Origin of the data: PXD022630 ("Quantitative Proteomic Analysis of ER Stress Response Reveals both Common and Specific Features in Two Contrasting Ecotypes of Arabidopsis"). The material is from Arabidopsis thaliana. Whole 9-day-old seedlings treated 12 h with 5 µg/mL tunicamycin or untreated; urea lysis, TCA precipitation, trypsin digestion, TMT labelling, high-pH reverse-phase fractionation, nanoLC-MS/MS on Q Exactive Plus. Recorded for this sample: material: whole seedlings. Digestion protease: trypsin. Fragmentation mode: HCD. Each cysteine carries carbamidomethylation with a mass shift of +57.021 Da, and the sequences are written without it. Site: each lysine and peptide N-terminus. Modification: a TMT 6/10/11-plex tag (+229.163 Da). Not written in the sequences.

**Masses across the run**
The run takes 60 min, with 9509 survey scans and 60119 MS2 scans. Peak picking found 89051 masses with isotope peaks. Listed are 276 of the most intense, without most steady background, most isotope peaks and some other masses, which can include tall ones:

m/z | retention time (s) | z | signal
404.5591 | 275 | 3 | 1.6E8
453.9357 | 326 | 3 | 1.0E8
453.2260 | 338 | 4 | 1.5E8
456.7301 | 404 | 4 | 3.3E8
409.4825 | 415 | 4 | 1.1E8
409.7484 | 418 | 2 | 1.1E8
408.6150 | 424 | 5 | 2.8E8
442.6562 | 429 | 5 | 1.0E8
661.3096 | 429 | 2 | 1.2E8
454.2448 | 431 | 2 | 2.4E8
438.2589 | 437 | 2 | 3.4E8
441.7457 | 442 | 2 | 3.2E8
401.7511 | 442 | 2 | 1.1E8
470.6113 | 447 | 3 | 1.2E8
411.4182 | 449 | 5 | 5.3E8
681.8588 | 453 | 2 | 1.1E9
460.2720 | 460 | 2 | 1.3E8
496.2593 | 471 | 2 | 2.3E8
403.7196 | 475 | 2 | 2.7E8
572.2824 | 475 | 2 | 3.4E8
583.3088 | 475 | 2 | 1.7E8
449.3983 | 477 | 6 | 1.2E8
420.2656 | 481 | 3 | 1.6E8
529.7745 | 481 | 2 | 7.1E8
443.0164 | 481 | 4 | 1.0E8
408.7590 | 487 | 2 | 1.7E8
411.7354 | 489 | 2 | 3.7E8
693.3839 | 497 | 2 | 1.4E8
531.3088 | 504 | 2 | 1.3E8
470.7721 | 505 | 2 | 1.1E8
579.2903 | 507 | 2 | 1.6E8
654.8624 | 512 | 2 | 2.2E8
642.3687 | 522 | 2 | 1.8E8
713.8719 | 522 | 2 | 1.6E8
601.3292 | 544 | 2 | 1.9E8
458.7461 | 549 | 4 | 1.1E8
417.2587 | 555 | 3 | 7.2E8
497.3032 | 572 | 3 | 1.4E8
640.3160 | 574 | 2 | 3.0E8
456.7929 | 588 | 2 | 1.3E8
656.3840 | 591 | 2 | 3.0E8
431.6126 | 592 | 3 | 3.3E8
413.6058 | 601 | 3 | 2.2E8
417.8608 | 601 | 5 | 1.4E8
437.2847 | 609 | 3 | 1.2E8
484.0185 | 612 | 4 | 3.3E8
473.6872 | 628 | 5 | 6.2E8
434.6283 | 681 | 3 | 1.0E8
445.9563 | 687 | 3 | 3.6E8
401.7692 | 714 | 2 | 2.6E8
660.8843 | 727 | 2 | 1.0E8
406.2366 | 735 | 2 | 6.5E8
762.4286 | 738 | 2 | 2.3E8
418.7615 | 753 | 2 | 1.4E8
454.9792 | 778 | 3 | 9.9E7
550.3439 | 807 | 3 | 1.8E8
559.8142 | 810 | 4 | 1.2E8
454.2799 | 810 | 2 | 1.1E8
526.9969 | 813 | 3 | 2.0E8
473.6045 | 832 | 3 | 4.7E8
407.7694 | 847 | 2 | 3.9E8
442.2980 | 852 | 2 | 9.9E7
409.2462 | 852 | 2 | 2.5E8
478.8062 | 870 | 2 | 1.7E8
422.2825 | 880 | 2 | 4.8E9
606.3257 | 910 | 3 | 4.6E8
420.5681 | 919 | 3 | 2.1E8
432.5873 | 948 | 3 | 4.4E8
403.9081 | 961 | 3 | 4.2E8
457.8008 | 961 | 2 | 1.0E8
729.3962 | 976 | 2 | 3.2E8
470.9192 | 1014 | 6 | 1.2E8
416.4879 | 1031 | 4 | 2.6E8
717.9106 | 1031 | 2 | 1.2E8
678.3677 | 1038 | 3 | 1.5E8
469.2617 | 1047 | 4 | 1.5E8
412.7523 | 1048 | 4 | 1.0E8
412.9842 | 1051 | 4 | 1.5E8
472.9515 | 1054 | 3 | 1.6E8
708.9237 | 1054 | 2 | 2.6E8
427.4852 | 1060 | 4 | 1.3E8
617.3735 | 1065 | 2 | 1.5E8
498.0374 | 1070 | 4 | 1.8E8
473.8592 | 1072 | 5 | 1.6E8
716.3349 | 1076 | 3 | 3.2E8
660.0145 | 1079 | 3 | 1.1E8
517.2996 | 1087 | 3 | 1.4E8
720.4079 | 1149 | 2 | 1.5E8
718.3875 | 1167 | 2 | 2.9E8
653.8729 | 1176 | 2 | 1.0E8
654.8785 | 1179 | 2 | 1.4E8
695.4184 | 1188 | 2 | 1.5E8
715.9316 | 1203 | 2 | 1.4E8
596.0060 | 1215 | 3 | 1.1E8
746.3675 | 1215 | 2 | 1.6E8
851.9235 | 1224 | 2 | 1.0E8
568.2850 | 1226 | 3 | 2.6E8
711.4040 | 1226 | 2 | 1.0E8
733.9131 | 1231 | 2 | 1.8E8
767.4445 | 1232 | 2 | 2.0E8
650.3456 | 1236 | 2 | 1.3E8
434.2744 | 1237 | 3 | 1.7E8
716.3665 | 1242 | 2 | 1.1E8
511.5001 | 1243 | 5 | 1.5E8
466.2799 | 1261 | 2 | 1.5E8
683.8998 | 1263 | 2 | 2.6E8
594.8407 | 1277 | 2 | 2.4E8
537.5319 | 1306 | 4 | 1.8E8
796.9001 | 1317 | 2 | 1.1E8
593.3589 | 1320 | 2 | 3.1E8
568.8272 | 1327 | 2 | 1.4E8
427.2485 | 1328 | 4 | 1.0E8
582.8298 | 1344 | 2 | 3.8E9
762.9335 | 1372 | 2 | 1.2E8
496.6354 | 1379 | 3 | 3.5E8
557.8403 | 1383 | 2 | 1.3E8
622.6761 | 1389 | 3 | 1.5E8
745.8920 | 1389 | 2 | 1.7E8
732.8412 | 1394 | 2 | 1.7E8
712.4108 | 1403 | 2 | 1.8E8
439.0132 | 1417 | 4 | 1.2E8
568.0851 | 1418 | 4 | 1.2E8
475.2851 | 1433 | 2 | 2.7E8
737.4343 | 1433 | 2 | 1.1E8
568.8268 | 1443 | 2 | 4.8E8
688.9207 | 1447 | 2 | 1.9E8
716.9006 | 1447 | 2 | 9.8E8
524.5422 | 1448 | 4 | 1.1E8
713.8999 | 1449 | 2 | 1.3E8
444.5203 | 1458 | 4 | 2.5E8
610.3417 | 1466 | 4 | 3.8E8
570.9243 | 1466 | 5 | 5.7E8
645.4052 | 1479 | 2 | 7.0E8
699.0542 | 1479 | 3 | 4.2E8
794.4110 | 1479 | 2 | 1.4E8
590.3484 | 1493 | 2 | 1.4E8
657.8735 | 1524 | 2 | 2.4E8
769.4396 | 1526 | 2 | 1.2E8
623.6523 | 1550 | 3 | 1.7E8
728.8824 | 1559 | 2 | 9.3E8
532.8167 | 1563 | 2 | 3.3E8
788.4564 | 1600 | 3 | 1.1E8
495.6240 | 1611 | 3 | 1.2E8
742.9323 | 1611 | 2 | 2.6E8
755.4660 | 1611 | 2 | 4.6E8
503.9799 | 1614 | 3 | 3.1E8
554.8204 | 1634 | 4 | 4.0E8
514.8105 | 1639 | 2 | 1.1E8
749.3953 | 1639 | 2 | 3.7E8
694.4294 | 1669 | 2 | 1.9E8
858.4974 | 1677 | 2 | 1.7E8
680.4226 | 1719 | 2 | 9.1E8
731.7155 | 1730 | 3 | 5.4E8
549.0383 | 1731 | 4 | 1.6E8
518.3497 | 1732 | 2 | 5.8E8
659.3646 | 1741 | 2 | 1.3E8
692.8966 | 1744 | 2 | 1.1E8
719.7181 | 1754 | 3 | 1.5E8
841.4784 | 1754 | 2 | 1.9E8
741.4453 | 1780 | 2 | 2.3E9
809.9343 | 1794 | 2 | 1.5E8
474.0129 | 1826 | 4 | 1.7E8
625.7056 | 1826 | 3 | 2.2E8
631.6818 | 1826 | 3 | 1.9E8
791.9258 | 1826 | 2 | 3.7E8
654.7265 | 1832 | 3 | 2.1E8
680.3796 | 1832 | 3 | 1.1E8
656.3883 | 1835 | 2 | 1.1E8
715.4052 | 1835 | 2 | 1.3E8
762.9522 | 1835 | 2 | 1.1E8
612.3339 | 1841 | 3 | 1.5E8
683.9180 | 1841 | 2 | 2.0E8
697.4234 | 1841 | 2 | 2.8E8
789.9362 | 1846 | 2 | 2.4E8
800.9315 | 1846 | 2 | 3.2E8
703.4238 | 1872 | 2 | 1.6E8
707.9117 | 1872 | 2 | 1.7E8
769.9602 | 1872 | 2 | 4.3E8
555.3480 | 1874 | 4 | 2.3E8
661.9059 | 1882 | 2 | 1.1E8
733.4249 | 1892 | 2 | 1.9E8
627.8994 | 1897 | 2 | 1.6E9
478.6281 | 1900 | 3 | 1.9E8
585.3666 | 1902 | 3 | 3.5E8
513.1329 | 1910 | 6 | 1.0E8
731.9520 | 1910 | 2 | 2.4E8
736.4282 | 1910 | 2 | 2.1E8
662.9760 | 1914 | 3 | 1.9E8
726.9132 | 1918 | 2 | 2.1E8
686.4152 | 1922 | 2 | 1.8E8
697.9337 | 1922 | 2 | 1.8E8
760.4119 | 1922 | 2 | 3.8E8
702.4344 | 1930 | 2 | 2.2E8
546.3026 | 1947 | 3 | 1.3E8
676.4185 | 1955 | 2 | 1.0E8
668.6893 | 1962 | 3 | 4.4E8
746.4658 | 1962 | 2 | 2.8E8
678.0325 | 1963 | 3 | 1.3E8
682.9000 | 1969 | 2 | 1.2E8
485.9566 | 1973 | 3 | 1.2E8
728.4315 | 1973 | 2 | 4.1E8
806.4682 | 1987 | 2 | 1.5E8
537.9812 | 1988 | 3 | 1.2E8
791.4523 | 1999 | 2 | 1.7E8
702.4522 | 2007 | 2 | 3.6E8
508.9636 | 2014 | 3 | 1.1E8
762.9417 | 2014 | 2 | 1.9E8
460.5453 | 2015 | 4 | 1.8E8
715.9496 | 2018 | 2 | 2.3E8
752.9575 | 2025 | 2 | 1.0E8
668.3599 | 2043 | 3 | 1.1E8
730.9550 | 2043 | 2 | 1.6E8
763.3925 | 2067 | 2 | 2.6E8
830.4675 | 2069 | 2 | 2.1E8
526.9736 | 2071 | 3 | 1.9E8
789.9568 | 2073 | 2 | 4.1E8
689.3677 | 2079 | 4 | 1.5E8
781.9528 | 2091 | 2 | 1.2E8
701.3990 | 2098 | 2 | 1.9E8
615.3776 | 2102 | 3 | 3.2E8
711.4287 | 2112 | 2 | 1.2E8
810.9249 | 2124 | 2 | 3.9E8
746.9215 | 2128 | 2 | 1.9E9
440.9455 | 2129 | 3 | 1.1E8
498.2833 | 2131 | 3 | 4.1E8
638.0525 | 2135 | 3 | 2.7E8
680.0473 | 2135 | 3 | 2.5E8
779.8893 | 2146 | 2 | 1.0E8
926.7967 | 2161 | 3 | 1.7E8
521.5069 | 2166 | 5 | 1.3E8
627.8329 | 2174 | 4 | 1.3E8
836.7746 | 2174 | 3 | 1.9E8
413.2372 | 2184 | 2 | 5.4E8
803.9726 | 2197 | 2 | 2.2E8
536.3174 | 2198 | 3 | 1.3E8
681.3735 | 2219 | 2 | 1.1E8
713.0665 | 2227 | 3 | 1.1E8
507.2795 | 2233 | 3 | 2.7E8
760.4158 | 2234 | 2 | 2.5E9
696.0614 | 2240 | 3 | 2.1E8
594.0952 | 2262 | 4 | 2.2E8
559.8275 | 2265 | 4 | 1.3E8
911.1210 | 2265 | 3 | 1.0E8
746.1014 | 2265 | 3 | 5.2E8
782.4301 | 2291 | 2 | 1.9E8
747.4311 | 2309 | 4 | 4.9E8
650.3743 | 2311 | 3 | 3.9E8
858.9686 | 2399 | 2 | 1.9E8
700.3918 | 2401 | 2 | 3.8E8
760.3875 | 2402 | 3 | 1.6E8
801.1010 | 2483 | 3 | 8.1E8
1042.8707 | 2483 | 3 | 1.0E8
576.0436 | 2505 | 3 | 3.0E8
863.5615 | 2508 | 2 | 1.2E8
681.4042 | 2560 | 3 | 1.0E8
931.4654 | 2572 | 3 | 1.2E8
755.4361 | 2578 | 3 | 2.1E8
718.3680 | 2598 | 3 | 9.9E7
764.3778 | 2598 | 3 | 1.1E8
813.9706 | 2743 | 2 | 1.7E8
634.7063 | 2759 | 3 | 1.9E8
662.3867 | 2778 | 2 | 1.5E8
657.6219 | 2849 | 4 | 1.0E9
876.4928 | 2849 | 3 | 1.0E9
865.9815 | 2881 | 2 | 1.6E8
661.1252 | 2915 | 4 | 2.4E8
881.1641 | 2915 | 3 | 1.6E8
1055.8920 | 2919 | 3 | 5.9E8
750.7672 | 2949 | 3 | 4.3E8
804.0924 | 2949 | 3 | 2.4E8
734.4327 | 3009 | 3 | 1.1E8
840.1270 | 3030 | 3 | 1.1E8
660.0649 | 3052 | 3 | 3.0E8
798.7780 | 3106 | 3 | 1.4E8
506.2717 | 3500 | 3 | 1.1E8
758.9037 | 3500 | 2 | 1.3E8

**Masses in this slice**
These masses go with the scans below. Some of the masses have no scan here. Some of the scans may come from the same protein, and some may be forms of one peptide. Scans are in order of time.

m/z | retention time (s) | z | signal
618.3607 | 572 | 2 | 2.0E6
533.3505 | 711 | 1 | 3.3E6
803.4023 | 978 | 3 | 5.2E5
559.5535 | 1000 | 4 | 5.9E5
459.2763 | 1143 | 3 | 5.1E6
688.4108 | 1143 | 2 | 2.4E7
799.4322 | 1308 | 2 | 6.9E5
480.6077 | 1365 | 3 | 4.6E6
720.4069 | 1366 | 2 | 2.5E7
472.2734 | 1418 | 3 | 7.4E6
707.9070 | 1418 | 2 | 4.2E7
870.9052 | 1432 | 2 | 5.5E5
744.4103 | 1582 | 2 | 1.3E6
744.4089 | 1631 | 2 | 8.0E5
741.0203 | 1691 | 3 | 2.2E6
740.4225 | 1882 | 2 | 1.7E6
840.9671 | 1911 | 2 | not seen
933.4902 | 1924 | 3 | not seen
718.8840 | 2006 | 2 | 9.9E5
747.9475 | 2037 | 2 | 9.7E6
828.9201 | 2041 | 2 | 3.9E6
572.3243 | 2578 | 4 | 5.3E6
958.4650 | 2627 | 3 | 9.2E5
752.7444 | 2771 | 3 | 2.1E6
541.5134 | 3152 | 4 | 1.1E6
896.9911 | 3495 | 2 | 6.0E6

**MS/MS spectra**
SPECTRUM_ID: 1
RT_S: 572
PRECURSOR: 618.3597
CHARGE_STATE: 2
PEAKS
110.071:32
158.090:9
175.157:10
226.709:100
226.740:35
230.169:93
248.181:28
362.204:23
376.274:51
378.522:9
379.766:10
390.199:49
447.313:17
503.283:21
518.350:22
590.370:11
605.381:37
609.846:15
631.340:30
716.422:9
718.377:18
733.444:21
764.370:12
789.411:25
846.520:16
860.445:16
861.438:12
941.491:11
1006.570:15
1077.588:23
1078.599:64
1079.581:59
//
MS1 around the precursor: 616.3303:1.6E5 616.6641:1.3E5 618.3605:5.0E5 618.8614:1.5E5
Matched peaks: 230.169 -> intact tag | 362.204 -> a1 | 376.274 -> y1 | 390.199 -> b1 | 447.313 -> y2 | 503.283 -> b2 | 518.350 -> y3 | 605.381 -> y4 | 609.846 -> precursor-NH3(2+) | 631.340 -> b3 | 716.422 -> y5-NH3 | 718.377 -> b4 | 733.444 -> y5 | 789.411 -> b5 | 846.520 -> y6 | 860.445 -> b6 | 861.438 -> b6 13C
Interpretation: CLQSAAK 99%
From: Non-specific lipid-transfer protein 2 (LTP2, Q9S7I3) (or a close relative)

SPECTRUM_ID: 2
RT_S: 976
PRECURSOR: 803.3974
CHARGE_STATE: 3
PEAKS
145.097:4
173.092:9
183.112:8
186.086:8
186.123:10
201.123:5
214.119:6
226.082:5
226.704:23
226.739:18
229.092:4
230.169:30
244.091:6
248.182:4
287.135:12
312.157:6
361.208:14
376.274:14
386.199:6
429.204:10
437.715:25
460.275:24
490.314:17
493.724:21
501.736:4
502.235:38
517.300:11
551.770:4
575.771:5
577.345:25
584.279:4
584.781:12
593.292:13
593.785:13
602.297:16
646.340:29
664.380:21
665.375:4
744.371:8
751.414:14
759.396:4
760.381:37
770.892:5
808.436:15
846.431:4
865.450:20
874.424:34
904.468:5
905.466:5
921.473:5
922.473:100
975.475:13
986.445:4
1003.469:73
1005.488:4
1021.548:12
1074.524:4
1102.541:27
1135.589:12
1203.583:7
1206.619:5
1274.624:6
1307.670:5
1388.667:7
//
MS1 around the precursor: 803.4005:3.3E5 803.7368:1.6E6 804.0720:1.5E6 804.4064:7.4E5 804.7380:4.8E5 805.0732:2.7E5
Matched peaks: no ion series assigned
Interpretation: no confident match
A peptide near this m/z would explain some peaks: MVGENNEVTANVGGGSSSNK (3+), giving 376.274 -> y1 | 460.275 -> b2 | 490.314 -> y2 | 517.300 -> b3 | 577.345 -> y3 | 646.340 -> b4 | 664.380 -> y4 | 751.414 -> y5 | 760.381 -> b5 | 808.436 -> y6 | 865.450 -> y7 | 874.424 -> b6 | 922.473 -> y8 | 1003.469 -> b7 | 1021.548 -> y9 | 1102.541 -> b8 | 1135.589 -> y10 | 1203.583 -> b9 | 1206.619 -> y11 | 1274.624 -> b10 | 1307.670 -> y12 | 1388.667 -> b11

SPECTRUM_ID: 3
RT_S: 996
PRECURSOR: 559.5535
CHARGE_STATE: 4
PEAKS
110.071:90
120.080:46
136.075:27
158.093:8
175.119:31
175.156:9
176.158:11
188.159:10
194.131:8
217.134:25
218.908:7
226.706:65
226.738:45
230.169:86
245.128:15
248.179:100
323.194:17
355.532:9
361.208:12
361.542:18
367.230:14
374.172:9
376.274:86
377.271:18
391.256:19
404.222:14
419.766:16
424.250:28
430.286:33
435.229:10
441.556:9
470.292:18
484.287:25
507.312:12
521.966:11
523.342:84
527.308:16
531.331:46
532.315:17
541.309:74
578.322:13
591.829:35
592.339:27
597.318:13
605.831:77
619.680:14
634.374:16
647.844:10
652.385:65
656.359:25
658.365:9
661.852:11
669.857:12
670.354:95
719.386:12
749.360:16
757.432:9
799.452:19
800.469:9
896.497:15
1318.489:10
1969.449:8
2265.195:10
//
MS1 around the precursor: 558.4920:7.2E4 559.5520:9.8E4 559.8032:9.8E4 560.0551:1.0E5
Matched peaks: 110.071 -> immonium H | 120.080 -> immonium F | 217.134 -> int(PF-CO) | 230.169 -> intact tag | 245.128 -> int(PF) | 323.194 -> b5(3+) | 361.208 -> b6(3+) | 374.172 -> int(EPF) | 376.274 -> y1 | 377.271 -> y1 13C | 391.256 -> b3(2+) | 404.222 -> b7(3+) | 419.766 -> b4(2+) | 484.287 -> b5(2+) | 523.342 -> y2 | 541.309 -> b6(2+) | 597.318 -> b7-NH3(2+) | 605.831 -> b7(2+) | 634.374 -> y3-H2O | 652.385 -> y3 | 670.354 -> b8(2+) | 799.452 -> y4 | 800.469 -> y4 13C | 896.497 -> y5
Interpretation: KGHGENEEPFEFK 99%
From: Peptidyl-prolyl cis-trans isomerase FKBP62 (FKBP62, Q38931)

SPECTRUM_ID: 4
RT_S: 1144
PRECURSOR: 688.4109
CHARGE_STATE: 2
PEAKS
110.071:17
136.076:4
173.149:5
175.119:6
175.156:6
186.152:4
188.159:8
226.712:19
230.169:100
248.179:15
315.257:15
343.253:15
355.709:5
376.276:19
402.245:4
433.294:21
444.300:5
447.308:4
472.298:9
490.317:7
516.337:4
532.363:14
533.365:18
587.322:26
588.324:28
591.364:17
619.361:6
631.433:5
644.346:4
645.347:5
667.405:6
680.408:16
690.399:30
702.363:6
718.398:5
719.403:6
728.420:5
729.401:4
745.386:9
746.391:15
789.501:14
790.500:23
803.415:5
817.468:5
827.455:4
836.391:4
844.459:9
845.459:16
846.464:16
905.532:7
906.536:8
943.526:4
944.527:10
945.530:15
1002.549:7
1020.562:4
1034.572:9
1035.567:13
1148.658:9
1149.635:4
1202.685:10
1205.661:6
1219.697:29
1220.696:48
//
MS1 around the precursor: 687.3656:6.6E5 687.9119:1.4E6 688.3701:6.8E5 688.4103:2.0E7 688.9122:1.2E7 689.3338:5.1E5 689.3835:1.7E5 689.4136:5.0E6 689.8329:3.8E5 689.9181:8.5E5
Matched peaks: 230.169 -> intact tag | 315.257 -> a1 | 343.253 -> b1 | 376.276 -> y1 | 433.294 -> y2 | 444.300 -> a2 | 472.298 -> b2 | 532.363 -> y3 | 587.322 -> b3 | 631.433 -> y4 | 644.346 -> b4 | 745.386 -> b5 | 789.501 -> y6 | 844.459 -> b6 | 943.526 -> b7
Interpretation: LEDGTVVGK 99%
From: Peptidyl-prolyl cis-trans isomerase FKBP62 (FKBP62, Q38931)

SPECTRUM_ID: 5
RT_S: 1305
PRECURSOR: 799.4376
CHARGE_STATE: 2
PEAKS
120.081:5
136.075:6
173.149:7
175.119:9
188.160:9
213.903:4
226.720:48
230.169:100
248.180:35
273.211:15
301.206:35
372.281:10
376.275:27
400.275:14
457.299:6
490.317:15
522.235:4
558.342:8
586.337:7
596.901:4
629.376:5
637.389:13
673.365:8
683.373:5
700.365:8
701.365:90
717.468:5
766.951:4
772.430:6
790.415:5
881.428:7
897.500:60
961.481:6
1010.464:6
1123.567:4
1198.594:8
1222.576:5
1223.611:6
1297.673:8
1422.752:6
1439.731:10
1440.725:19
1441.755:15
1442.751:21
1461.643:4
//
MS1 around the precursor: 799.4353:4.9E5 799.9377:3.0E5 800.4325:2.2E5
Matched peaks: 120.081 -> immonium F | 136.075 -> immonium Y | 230.169 -> intact tag | 273.211 -> a1 | 301.206 -> b1 | 372.281 -> a2 | 376.275 -> y1 | 400.275 -> b2 | 457.299 -> b3 | 490.317 -> y2 | 522.235 -> int(PYFN) | 558.342 -> a4 | 586.337 -> b4 | 637.389 -> y3 | 673.365 -> a5 | 701.365 -> b5 | 897.500 -> y5 | 961.481 -> b7 | 1123.567 -> y7-H2O | 1198.594 -> y8 | 1222.576 -> b9 | 1297.673 -> y9
Interpretation: AVGEDPYFNK 90%
From: Exosome complex exonuclease RRP44 homolog A (RRP44A, Q9SHL7)

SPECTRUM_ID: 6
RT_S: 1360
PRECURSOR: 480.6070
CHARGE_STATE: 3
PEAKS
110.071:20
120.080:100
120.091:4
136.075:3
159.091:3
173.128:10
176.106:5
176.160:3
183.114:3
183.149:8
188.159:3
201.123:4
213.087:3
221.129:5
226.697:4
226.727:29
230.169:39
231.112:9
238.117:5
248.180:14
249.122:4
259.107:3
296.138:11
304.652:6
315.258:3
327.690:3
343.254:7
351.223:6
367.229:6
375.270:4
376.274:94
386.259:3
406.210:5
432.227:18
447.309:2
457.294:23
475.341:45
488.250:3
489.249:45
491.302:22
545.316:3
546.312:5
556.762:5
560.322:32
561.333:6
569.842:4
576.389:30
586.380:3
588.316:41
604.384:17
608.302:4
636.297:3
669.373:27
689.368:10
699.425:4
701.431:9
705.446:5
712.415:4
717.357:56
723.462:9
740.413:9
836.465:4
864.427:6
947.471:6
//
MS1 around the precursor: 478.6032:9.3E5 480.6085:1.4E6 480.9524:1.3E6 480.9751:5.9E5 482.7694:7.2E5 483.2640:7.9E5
Matched peaks: 120.080 -> immonium F | 173.128 -> int(TV-CO) | 183.114 -> int(TV-H2O) | 201.123 -> int(TV) | 221.129 -> int(FT-CO) | 230.169 -> intact tag | 231.112 -> int(FT-H2O) | 249.122 -> int(FT) | 376.274 -> y1 | 432.227 -> b2 | 475.341 -> y2 | 489.249 -> b3 | 560.322 -> a4 | 561.333 -> a4 13C | 576.389 -> y3 | 588.316 -> b4 | 689.368 -> a5 | 705.446 -> y4-H2O | 717.357 -> b5 | 723.462 -> y4 | 864.427 -> b6 | 947.471 -> b7-H2O
Interpretation: SDGVEFTVK 99%
From: Peptidyl-prolyl cis-trans isomerase FKBP62 (FKBP62, Q38931) (or a close relative)

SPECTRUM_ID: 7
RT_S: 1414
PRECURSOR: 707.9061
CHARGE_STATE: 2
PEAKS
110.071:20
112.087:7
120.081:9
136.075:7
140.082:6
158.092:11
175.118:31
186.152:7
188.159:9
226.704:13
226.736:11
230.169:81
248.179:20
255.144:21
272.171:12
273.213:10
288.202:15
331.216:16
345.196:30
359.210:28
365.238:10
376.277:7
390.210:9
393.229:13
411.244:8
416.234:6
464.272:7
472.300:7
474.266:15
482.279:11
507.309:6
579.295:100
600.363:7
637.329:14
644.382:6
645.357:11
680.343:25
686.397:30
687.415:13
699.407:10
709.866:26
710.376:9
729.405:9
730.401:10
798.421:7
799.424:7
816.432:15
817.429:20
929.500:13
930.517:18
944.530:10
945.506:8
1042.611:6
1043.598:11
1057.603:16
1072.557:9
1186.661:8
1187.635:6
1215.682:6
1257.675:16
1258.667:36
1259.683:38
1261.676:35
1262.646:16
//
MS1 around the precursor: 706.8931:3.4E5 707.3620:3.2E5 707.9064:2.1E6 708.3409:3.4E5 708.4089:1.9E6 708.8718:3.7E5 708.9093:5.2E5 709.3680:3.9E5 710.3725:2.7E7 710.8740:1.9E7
Matched peaks: 112.087 -> immonium R-NH3 | 158.092 -> y1-NH3 | 175.118 -> y1 | 230.169 -> intact tag | 255.144 -> y2-NH3 | 272.171 -> y2 | 331.216 -> a1 | 359.210 -> b1 | 472.300 -> b2 | 600.363 -> b3 | 686.397 -> y6 | 699.407 -> precursor-NH3(2+) | 729.405 -> b4 | 798.421 -> b5-H2O | 799.424 -> b5-NH3 | 816.432 -> b5 | 929.500 -> b6 | 1042.611 -> b7
Interpretation: EIQESLLTPR 99%
From: Magnesium-protoporphyrin IX monomethyl ester [oxidative] cyclase, chloroplastic (CRD1, Q9M591)

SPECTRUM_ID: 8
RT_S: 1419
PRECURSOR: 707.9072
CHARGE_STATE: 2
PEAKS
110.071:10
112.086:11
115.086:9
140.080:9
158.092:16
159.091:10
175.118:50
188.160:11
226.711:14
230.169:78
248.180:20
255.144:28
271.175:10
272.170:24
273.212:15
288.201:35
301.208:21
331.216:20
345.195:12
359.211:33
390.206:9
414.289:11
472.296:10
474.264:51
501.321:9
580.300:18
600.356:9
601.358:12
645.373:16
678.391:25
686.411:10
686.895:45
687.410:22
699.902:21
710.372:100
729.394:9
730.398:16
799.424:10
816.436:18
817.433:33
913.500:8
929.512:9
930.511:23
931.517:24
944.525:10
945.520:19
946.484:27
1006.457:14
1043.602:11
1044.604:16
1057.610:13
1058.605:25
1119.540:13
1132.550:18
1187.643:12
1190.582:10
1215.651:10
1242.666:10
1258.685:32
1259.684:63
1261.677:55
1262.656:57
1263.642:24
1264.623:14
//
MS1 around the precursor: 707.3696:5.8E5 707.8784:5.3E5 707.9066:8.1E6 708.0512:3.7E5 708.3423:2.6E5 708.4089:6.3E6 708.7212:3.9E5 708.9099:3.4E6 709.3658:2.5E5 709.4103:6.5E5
Same precursor as scan 7 and at about the same time. The peaks in common include scan 7's b1, b2, b3, b4, b6, y1, y2 and y6.
Matched peaks: 112.086 -> immonium R-NH3 | 158.092 -> y1-NH3 | 175.118 -> y1 | 230.169 -> intact tag | 255.144 -> y2-NH3 | 272.170 -> y2 | 331.216 -> a1 | 359.211 -> b1 | 472.296 -> b2 | 600.356 -> b3 | 686.411 -> y6 | 729.394 -> b4 | 929.512 -> b6
Interpretation: EIQESLLTPR 99%
From: Magnesium-protoporphyrin IX monomethyl ester [oxidative] cyclase, chloroplastic (CRD1, Q9M591)

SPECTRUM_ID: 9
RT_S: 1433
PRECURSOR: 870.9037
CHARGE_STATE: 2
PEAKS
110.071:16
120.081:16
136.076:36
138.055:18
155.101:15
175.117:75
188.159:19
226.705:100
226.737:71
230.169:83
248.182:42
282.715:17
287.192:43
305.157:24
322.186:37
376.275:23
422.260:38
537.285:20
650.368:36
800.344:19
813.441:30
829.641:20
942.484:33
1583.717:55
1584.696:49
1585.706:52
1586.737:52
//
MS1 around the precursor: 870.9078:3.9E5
Matched peaks: 120.081 -> immonium F | 136.076 -> immonium Y | 175.117 -> y1 | 230.169 -> intact tag | 287.192 -> b1 | 305.157 -> y2-NH3 | 322.186 -> y2 | 422.260 -> a2 | 537.285 -> b3 | 650.368 -> b4 | 813.441 -> b5 | 942.484 -> b6
Interpretation: GYSLYECTSEFR 99%
From: Snurportin-1 (At4g24880, Q93ZD6)

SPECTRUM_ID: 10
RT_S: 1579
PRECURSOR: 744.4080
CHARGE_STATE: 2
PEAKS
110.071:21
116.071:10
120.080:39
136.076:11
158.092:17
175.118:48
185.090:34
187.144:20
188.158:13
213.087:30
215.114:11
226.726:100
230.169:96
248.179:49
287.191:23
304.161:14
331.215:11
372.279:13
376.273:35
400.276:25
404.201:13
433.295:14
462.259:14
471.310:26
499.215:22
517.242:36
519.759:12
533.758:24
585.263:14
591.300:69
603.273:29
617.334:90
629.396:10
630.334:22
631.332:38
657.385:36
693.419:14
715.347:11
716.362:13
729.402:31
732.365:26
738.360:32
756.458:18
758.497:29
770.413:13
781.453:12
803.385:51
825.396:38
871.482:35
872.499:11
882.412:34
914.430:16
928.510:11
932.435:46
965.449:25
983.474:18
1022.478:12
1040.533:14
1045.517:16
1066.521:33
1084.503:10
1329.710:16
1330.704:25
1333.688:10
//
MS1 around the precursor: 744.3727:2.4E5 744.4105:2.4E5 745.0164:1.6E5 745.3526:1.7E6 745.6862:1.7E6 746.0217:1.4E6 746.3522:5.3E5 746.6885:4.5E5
Matched peaks: 158.092 -> y1-NH3 | 175.118 -> y1 | 215.114 -> y2-NH3 | 230.169 -> intact tag | 287.191 -> b1 | 372.279 -> a2 | 400.276 -> b2 | 471.310 -> b3 | 617.334 -> y6 | 629.396 -> a4 | 657.385 -> b4 | 732.365 -> y7 | 756.458 -> b5 | 871.482 -> b6 | 872.499 -> b6 13C | 928.510 -> b7
Interpretation: GIAWVN[+0.9840]GQSIGR 99%
From: Beta-galactosidase 8 (BGAL8, Q9SCV4)

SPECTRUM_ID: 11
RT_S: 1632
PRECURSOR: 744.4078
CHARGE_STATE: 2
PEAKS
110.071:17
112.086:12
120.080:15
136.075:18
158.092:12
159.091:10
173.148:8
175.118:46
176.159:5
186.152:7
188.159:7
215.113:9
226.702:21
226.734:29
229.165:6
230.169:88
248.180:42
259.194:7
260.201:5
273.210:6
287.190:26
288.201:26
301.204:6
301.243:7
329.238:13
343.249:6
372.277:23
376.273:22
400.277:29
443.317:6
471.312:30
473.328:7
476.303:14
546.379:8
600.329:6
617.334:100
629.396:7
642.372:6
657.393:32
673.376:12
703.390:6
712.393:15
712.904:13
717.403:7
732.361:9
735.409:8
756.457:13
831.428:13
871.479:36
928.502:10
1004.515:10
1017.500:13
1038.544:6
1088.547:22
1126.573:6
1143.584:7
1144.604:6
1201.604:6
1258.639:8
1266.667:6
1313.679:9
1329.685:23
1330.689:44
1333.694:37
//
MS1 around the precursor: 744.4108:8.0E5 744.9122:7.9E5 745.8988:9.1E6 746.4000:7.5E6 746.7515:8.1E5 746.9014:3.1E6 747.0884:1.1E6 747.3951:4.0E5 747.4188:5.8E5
The same precursor as scan 10. The peaks in common include scan 10's b3, b4, b5, b6, b7, y1, y6 and y7.
Matched peaks: 112.086 -> immonium R-NH3 | 158.092 -> y1-NH3 | 159.091 -> immonium W | 175.118 -> y1 | 215.113 -> y2-NH3 | 230.169 -> intact tag | 259.194 -> a1 | 287.190 -> b1 | 372.277 -> a2 | 400.277 -> b2 | 443.317 -> a3 | 471.312 -> b3 | 617.334 -> y6 | 629.396 -> a4 | 657.393 -> b4 | 732.361 -> y7 | 735.409 -> precursor-H2O(2+) | 756.457 -> b5 | 831.428 -> y8 | 871.479 -> b6 | 928.502 -> b7 | 1017.500 -> y9 | 1038.544 -> b8-H2O | 1088.547 -> y10 | 1126.573 -> b9-NH3 | 1143.584 -> b9 | 1144.604 -> b9 13C | 1201.604 -> y11 | 1313.679 -> b11
Interpretation: GIAWVN[+0.9840]GQSIGR 99%
From: Beta-galactosidase 8 (BGAL8, Q9SCV4)

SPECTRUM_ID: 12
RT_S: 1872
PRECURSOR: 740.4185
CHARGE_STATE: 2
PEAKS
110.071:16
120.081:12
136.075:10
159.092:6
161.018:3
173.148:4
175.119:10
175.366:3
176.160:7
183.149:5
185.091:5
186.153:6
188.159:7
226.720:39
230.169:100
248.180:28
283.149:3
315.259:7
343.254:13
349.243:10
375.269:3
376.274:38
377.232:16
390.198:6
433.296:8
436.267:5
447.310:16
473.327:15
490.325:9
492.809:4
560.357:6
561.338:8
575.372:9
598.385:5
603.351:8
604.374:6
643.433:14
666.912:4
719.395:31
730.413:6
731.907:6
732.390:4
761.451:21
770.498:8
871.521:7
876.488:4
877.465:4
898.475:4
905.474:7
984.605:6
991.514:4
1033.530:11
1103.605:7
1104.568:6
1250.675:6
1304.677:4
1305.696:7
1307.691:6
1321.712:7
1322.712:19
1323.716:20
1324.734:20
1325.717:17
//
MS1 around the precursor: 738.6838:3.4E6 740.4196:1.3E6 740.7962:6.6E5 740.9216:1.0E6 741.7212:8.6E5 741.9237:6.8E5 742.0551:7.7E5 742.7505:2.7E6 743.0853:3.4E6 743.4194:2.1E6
Matched peaks: 120.081 -> immonium F | 159.092 -> immonium W | 230.169 -> intact tag | 349.243 -> a1 | 376.274 -> y1 | 447.310 -> y2 | 490.325 -> b2 | 575.372 -> y3 | 604.374 -> b3 | 719.395 -> b4 | 731.907 -> precursor-NH3(2+) | 761.451 -> y4 | 876.488 -> y5 | 877.465 -> a5 | 905.474 -> b5 | 1033.530 -> b6 | 1103.605 -> y7 | 1104.568 -> b7
Interpretation: FLNDWQAK 99%
From: Magnesium-protoporphyrin IX monomethyl ester [oxidative] cyclase, chloroplastic (CRD1, Q9M591)

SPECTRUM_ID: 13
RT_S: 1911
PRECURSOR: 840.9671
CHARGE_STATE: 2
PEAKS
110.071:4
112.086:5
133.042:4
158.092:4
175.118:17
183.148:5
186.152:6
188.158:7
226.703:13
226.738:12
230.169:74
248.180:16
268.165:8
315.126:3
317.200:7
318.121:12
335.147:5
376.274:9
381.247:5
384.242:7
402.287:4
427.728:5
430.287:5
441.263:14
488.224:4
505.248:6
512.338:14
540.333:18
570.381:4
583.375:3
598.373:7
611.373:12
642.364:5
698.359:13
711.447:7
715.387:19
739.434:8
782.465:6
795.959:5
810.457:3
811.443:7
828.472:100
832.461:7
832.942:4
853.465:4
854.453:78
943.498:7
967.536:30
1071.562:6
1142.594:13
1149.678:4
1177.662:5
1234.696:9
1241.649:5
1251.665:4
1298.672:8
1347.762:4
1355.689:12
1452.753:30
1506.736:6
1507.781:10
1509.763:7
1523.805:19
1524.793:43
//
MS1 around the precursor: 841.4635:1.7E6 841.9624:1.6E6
Matched peaks: 230.169 -> intact tag | 317.200 -> b1 | 376.274 -> y1 | 402.287 -> a2 | 430.287 -> b2 | 642.364 -> b4 | 782.465 -> y5 | 810.457 -> b5-H2O | 828.472 -> b5 | 832.461 -> precursor-NH3(2+) | 853.465 -> y6 | 1251.665 -> y9 | 1347.762 -> y10-NH3
Interpretation: SIPDWAYSGVK 99%
From: Protein RETICULATA-RELATED 1, chloroplastic (RER1, Q9FGP9)

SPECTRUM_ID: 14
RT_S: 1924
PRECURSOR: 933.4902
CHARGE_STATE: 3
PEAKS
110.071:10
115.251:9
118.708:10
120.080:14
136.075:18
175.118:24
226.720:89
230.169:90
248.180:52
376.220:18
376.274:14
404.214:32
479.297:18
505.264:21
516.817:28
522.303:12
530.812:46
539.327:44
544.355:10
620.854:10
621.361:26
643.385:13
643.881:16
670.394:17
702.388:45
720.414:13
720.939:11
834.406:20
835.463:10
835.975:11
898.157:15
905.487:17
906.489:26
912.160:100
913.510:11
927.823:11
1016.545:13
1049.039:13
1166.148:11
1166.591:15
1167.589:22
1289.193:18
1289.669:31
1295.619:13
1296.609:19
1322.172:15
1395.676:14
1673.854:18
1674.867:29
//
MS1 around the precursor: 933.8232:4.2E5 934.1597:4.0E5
Matched peaks: no ion series assigned
Interpretation: no peptide assigned

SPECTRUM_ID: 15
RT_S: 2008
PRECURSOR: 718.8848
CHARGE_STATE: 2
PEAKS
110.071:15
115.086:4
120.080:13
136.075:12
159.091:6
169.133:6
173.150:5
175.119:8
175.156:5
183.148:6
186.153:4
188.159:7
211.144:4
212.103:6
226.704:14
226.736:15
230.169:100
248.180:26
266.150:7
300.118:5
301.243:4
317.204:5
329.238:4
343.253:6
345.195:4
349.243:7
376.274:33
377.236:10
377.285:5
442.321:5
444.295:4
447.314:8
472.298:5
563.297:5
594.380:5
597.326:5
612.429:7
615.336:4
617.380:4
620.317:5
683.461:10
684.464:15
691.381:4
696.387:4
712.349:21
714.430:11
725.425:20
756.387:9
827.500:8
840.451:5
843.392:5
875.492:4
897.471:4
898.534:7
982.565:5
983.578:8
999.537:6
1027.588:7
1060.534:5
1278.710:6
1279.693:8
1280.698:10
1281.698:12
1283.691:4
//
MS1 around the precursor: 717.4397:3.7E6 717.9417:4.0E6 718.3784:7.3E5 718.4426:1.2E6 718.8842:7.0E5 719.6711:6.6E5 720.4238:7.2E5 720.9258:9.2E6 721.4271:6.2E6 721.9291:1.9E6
Matched peaks: 120.080 -> immonium F | 136.075 -> immonium Y | 230.169 -> intact tag | 349.243 -> a1 | 376.274 -> y1 | 377.236 -> b1 | 447.314 -> y2 | 594.380 -> y3 | 597.326 -> b3 | 712.349 -> b4 | 725.425 -> y4 | 840.451 -> y5 | 843.392 -> b5 | 897.471 -> y6 | 1060.534 -> y7
Interpretation: FYGN[+0.9840]MFAK 99%
From: Peptidyl-prolyl cis-trans isomerase FKBP62 (FKBP62, Q38931)

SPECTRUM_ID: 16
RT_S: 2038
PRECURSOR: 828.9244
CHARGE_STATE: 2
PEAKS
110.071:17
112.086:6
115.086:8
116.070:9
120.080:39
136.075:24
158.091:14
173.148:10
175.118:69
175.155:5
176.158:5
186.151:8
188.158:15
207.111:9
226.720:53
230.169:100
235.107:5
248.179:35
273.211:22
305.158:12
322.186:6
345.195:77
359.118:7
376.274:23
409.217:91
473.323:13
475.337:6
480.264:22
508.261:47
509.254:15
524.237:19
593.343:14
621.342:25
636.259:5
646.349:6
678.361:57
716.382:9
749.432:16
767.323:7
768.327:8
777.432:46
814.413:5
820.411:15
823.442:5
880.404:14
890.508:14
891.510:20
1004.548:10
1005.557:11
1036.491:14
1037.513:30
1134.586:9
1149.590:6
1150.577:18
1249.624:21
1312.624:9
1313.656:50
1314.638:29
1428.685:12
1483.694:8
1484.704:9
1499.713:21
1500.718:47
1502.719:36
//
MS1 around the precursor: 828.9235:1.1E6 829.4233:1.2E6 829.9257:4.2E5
Matched peaks: 112.086 -> immonium R-NH3 | 120.080 -> immonium F | 136.075 -> immonium Y | 158.091 -> y1-NH3 | 175.118 -> y1 | 207.111 -> int(SF-CO) | 230.169 -> intact tag | 235.107 -> int(SF) | 305.158 -> y2-NH3 | 322.186 -> y2 | 345.195 -> b1 | 359.118 -> int(NED) | 409.217 -> y3 | 480.264 -> a2 | 508.261 -> b2 | 524.237 -> y4 | 593.343 -> a3 | 621.342 -> b3 | 636.259 -> y5-NH3 | 678.361 -> b4 | 749.432 -> a5 | 767.323 -> y6 | 777.432 -> b5 | 820.411 -> precursor-NH3(2+) | 880.404 -> y7 | 890.508 -> b6 | 1004.548 -> b7 | 1005.557 -> b7 13C | 1036.491 -> y9 | 1149.590 -> y10 | 1312.624 -> y11
Interpretation: DYLGVLNEDSFR 99%
From: AP-4 complex subunit mu (AP4M, Q9SB50)

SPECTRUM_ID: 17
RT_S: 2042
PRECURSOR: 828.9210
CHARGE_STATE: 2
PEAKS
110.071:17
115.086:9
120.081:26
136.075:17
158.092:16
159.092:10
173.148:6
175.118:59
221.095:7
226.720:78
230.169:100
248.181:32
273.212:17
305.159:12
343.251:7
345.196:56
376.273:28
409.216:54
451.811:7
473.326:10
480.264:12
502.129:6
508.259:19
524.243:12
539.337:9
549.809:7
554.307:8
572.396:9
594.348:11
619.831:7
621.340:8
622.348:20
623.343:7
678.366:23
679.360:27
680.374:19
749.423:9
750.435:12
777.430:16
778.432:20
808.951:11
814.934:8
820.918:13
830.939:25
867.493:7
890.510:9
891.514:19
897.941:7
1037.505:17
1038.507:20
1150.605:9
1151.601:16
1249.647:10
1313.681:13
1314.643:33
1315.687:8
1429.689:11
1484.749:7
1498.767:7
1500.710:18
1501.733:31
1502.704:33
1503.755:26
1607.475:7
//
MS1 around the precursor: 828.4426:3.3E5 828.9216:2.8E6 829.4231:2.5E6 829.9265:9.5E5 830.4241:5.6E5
Same precursor as scan 16 and at about the same time. The peaks in common include that scan's b2, b3, b4, b5, b6, y1, y3 and y4.
Matched peaks: 120.081 -> immonium F | 136.075 -> immonium Y | 158.092 -> y1-NH3 | 175.118 -> y1 | 230.169 -> intact tag | 305.159 -> y2-NH3 | 345.196 -> b1 | 409.216 -> y3 | 480.264 -> a2 | 508.259 -> b2 | 524.243 -> y4 | 621.340 -> b3 | 678.366 -> b4 | 777.430 -> b5 | 890.510 -> b6
Interpretation: DYLGVLNEDSFR 99%
From: AP-4 complex subunit mu (AP4M, Q9SB50)

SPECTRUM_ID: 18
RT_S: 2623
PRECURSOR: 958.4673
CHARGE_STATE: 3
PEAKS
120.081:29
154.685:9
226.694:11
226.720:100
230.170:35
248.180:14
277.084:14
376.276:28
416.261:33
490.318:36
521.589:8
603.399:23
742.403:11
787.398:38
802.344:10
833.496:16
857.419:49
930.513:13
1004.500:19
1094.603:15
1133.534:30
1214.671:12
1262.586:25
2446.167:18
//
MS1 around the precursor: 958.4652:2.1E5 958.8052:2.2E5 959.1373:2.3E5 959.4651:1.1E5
Matched peaks: 120.081 -> immonium F | 230.170 -> intact tag | 277.084 -> int(EM[+15.9949]) | 376.276 -> y1 | 490.318 -> y2 | 603.399 -> y3 | 742.403 -> b4 | 833.496 -> y5 | 857.419 -> b5 | 930.513 -> y6-NH3 | 1004.500 -> b6 | 1094.603 -> y7 | 1133.534 -> b7 | 1262.586 -> b8
Interpretation: FYTTDFEEM[+15.9949]EQLFNTEINK 99%
From: Magnesium-protoporphyrin IX monomethyl ester [oxidative] cyclase, chloroplastic (CRD1, Q9M591)

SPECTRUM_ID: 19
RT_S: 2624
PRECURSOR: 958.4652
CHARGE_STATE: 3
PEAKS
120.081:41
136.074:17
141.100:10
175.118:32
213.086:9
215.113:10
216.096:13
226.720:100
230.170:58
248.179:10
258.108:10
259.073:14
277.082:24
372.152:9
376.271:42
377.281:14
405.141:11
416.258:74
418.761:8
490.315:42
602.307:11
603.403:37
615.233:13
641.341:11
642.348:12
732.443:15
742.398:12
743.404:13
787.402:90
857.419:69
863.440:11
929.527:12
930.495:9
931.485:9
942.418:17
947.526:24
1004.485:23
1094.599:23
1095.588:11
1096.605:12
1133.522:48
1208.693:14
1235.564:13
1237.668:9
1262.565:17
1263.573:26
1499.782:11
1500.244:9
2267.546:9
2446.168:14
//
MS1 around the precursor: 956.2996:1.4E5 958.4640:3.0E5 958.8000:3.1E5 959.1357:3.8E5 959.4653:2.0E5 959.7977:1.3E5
Same precursor as scan 18 and at about the same time. The peaks in common include that scan's b5, b6, b7, b8, y1, y2, y3 and y7.
Matched peaks: 120.081 -> immonium F | 136.074 -> immonium Y | 230.170 -> intact tag | 376.271 -> y1 | 377.281 -> y1 13C | 405.141 -> int(M[+15.9949]EQ) | 490.315 -> y2 | 603.403 -> y3 | 641.341 -> b3 | 732.443 -> y4 | 742.398 -> b4 | 857.419 -> b5 | 929.527 -> y6-H2O | 930.495 -> y6-NH3 | 931.485 -> y6-NH3 13C | 947.526 -> y6 | 1004.485 -> b6 | 1094.599 -> y7 | 1095.588 -> y7 13C | 1096.605 -> y7 13C2 | 1133.522 -> b7 | 1262.565 -> b8 | 1263.573 -> b8 13C
Interpretation: FYTTDFEEM[+15.9949]EQLFNTEINK 99%
From: Magnesium-protoporphyrin IX monomethyl ester [oxidative] cyclase, chloroplastic (CRD1, Q9M591)

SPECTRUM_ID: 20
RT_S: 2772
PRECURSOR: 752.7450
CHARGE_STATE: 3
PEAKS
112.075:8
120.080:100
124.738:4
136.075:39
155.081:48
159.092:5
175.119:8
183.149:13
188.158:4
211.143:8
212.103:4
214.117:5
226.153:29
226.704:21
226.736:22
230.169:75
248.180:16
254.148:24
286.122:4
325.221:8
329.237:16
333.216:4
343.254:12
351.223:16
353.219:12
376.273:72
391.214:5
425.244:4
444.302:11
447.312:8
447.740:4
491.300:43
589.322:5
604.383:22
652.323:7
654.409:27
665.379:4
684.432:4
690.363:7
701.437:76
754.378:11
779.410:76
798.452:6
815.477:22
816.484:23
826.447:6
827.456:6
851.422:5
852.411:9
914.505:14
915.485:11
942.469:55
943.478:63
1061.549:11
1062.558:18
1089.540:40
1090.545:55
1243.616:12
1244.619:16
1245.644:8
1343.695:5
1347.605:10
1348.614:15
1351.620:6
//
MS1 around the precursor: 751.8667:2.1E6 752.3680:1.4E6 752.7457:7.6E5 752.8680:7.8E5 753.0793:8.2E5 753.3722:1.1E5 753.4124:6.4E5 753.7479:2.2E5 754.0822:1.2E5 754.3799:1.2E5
Matched peaks: 120.080 -> immonium F | 136.075 -> immonium Y | 155.081 -> int(PG) | 183.149 -> int(PL-CO) | 211.143 -> int(PL) | 212.103 -> int(NP) | 214.117 -> int(VN) | 230.169 -> intact tag | 254.148 -> int(PGV) | 343.254 -> b1 | 351.223 -> y4(2+) | 353.219 -> int(PGVV) | 376.273 -> y1 | 444.302 -> b2 | 491.300 -> y2 | 604.383 -> y3 | 701.437 -> y4 | 779.410 -> b5 | 798.452 -> y5-NH3 | 815.477 -> y5 | 816.484 -> y5 13C | 942.469 -> b6 | 943.478 -> b6 13C | 1061.549 -> a7 | 1089.540 -> b7 | 1243.616 -> b9 | 1244.619 -> b9 13C
Interpretation: LTYGDYFPGVVNPLDK 99%
From: Endoplasmic reticulum vesicle transporter protein (At1g36050, F4I1K2)

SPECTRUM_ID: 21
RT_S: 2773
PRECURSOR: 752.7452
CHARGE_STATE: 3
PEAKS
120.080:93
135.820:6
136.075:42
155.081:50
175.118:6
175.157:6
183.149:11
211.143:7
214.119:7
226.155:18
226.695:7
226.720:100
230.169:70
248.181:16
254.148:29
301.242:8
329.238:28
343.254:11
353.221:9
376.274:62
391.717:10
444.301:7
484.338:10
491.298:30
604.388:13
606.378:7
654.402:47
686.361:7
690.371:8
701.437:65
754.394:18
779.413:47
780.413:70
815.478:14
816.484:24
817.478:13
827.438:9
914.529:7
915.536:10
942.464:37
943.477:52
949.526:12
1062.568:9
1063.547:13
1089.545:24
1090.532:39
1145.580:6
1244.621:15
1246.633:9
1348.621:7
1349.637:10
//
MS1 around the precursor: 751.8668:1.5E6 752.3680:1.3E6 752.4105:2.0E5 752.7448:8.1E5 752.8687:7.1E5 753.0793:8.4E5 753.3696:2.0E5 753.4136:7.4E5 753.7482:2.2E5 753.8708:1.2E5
Same precursor as scan 20 and at about the same time. The peaks in common include scan 20's b5, b6, b7, y1, y2, y3, y4 and y5.
Matched peaks: 120.080 -> immonium F | 136.075 -> immonium Y | 230.169 -> intact tag | 254.148 -> int(PGV) | 343.254 -> b1 | 353.221 -> int(PGVV) | 376.274 -> y1 | 444.301 -> b2 | 491.298 -> y2 | 604.388 -> y3 | 701.437 -> y4 | 779.413 -> b5 | 815.478 -> y5 | 942.464 -> b6 | 1089.545 -> b7
Interpretation: LTYGDYFPGVVNPLDK 99%
From: Endoplasmic reticulum vesicle transporter protein (At1g36050, F4I1K2)

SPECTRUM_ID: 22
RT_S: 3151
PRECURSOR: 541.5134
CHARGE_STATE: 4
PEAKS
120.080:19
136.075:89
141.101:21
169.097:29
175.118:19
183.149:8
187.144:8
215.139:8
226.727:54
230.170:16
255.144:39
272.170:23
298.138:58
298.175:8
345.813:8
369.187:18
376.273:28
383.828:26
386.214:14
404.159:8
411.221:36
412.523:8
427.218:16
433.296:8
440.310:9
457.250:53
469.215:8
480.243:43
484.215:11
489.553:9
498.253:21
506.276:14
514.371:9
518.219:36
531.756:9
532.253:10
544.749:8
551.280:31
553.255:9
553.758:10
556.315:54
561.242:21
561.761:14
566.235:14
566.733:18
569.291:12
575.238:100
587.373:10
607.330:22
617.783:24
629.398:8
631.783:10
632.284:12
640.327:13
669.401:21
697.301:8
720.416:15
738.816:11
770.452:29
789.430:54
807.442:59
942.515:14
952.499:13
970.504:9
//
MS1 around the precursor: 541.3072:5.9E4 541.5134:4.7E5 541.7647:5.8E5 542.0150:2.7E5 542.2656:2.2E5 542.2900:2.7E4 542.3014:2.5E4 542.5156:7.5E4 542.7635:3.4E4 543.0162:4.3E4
Matched peaks: no ion series assigned
Interpretation: not identified

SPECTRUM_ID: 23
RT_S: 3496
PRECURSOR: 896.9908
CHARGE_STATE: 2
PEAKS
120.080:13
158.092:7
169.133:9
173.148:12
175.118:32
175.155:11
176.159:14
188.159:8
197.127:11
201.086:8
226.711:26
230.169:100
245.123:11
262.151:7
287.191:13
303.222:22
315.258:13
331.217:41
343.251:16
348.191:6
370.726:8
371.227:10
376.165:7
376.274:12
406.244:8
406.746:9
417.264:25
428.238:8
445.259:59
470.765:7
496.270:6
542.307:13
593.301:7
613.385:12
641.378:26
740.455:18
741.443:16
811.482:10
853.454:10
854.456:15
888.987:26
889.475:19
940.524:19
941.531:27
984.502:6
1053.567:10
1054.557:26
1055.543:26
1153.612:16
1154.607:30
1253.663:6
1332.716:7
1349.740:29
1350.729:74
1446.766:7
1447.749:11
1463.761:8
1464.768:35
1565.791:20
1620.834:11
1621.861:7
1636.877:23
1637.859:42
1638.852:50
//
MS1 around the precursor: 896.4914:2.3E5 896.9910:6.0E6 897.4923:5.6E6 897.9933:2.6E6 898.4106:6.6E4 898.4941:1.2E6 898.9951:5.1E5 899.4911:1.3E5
Matched peaks: 120.080 -> immonium F | 158.092 -> y1-NH3 | 175.118 -> y1 | 230.169 -> intact tag | 245.123 -> y2-NH3 | 262.151 -> y2 | 303.222 -> a1 | 331.217 -> b1 | 348.191 -> int(IFS) | 376.165 -> y3-NH3 | 417.264 -> a2 | 445.259 -> b2 | 496.270 -> int(PVVAE) | 542.307 -> b3 | 593.301 -> y5 | 613.385 -> a4 | 641.378 -> b4 | 740.455 -> b5 | 811.482 -> b6 | 853.454 -> y7 | 940.524 -> b7
Interpretation: TNPVVAEIFSLMSR 99%
From: Magnesium-protoporphyrin IX monomethyl ester [oxidative] cyclase, chloroplastic (CRD1, Q9M591)

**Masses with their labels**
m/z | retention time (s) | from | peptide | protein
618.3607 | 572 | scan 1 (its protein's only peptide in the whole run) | CLQSAAK | LTP2 (or a close relative) (rests on one peptide)
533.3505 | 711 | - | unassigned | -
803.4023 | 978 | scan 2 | unassigned | -
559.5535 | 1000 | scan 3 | KGHGENEEPFEFK | FKBP62
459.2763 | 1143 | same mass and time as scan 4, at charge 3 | LEDGTVVGK | FKBP62
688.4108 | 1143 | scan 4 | LEDGTVVGK | FKBP62
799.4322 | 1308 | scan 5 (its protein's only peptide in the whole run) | AVGEDPYFNK | RRP44A (rests on one peptide)
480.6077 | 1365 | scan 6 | SDGVEFTVK | FKBP62 (or a close relative)
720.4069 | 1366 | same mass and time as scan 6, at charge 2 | SDGVEFTVK | FKBP62 (or a close relative)
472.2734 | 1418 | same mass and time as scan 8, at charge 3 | EIQESLLTPR | CRD1
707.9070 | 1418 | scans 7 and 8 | EIQESLLTPR | CRD1
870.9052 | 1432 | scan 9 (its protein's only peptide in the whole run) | GYSLYECTSEFR | Snurportin-1 (Q93ZD6) (rests on one peptide)
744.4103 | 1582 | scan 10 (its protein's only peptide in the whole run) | GIAWVN[+0.9840]GQSIGR | BGAL8 (rests on one peptide)
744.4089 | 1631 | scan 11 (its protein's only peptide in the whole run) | GIAWVN[+0.9840]GQSIGR | BGAL8 (rests on one peptide)
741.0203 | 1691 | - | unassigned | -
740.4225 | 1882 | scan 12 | FLNDWQAK | CRD1
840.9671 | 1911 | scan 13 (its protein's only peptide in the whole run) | SIPDWAYSGVK | RER1 (rests on one peptide)
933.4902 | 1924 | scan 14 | unassigned | -
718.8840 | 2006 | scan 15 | FYGN[+0.9840]MFAK | FKBP62
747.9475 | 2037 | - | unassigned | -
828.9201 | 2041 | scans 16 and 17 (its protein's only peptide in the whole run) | DYLGVLNEDSFR | AP4M (rests on one peptide)
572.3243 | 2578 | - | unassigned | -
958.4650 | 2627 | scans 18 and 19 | FYTTDFEEM[+15.9949]EQLFNTEINK | CRD1
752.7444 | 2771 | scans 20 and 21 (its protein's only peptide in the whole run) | LTYGDYFPGVVNPLDK | Endoplasmic reticulum vesicle transporter protein (F4I1K2) (rests on one peptide)
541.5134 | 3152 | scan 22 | unassigned | -
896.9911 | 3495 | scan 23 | TNPVVAEIFSLMSR | CRD1

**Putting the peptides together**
- Scans 3, 4, 6 and 15: 4 peptides of Peptidyl-prolyl cis-trans isomerase FKBP62 (FKBP62, Q38931). These scans cover residues 184-201, 310-322 and 540-547 of its 551 residues. 1 of the peptides could also come from a close relative.
- Scans 7, 8, 12, 18, 19 and 23: 4 peptides of Magnesium-protoporphyrin IX monomethyl ester [oxidative] cyclase, chloroplastic (CRD1, Q9M591). These scans cover residues 60-88, 160-173 and 273-280 of its 409 residues.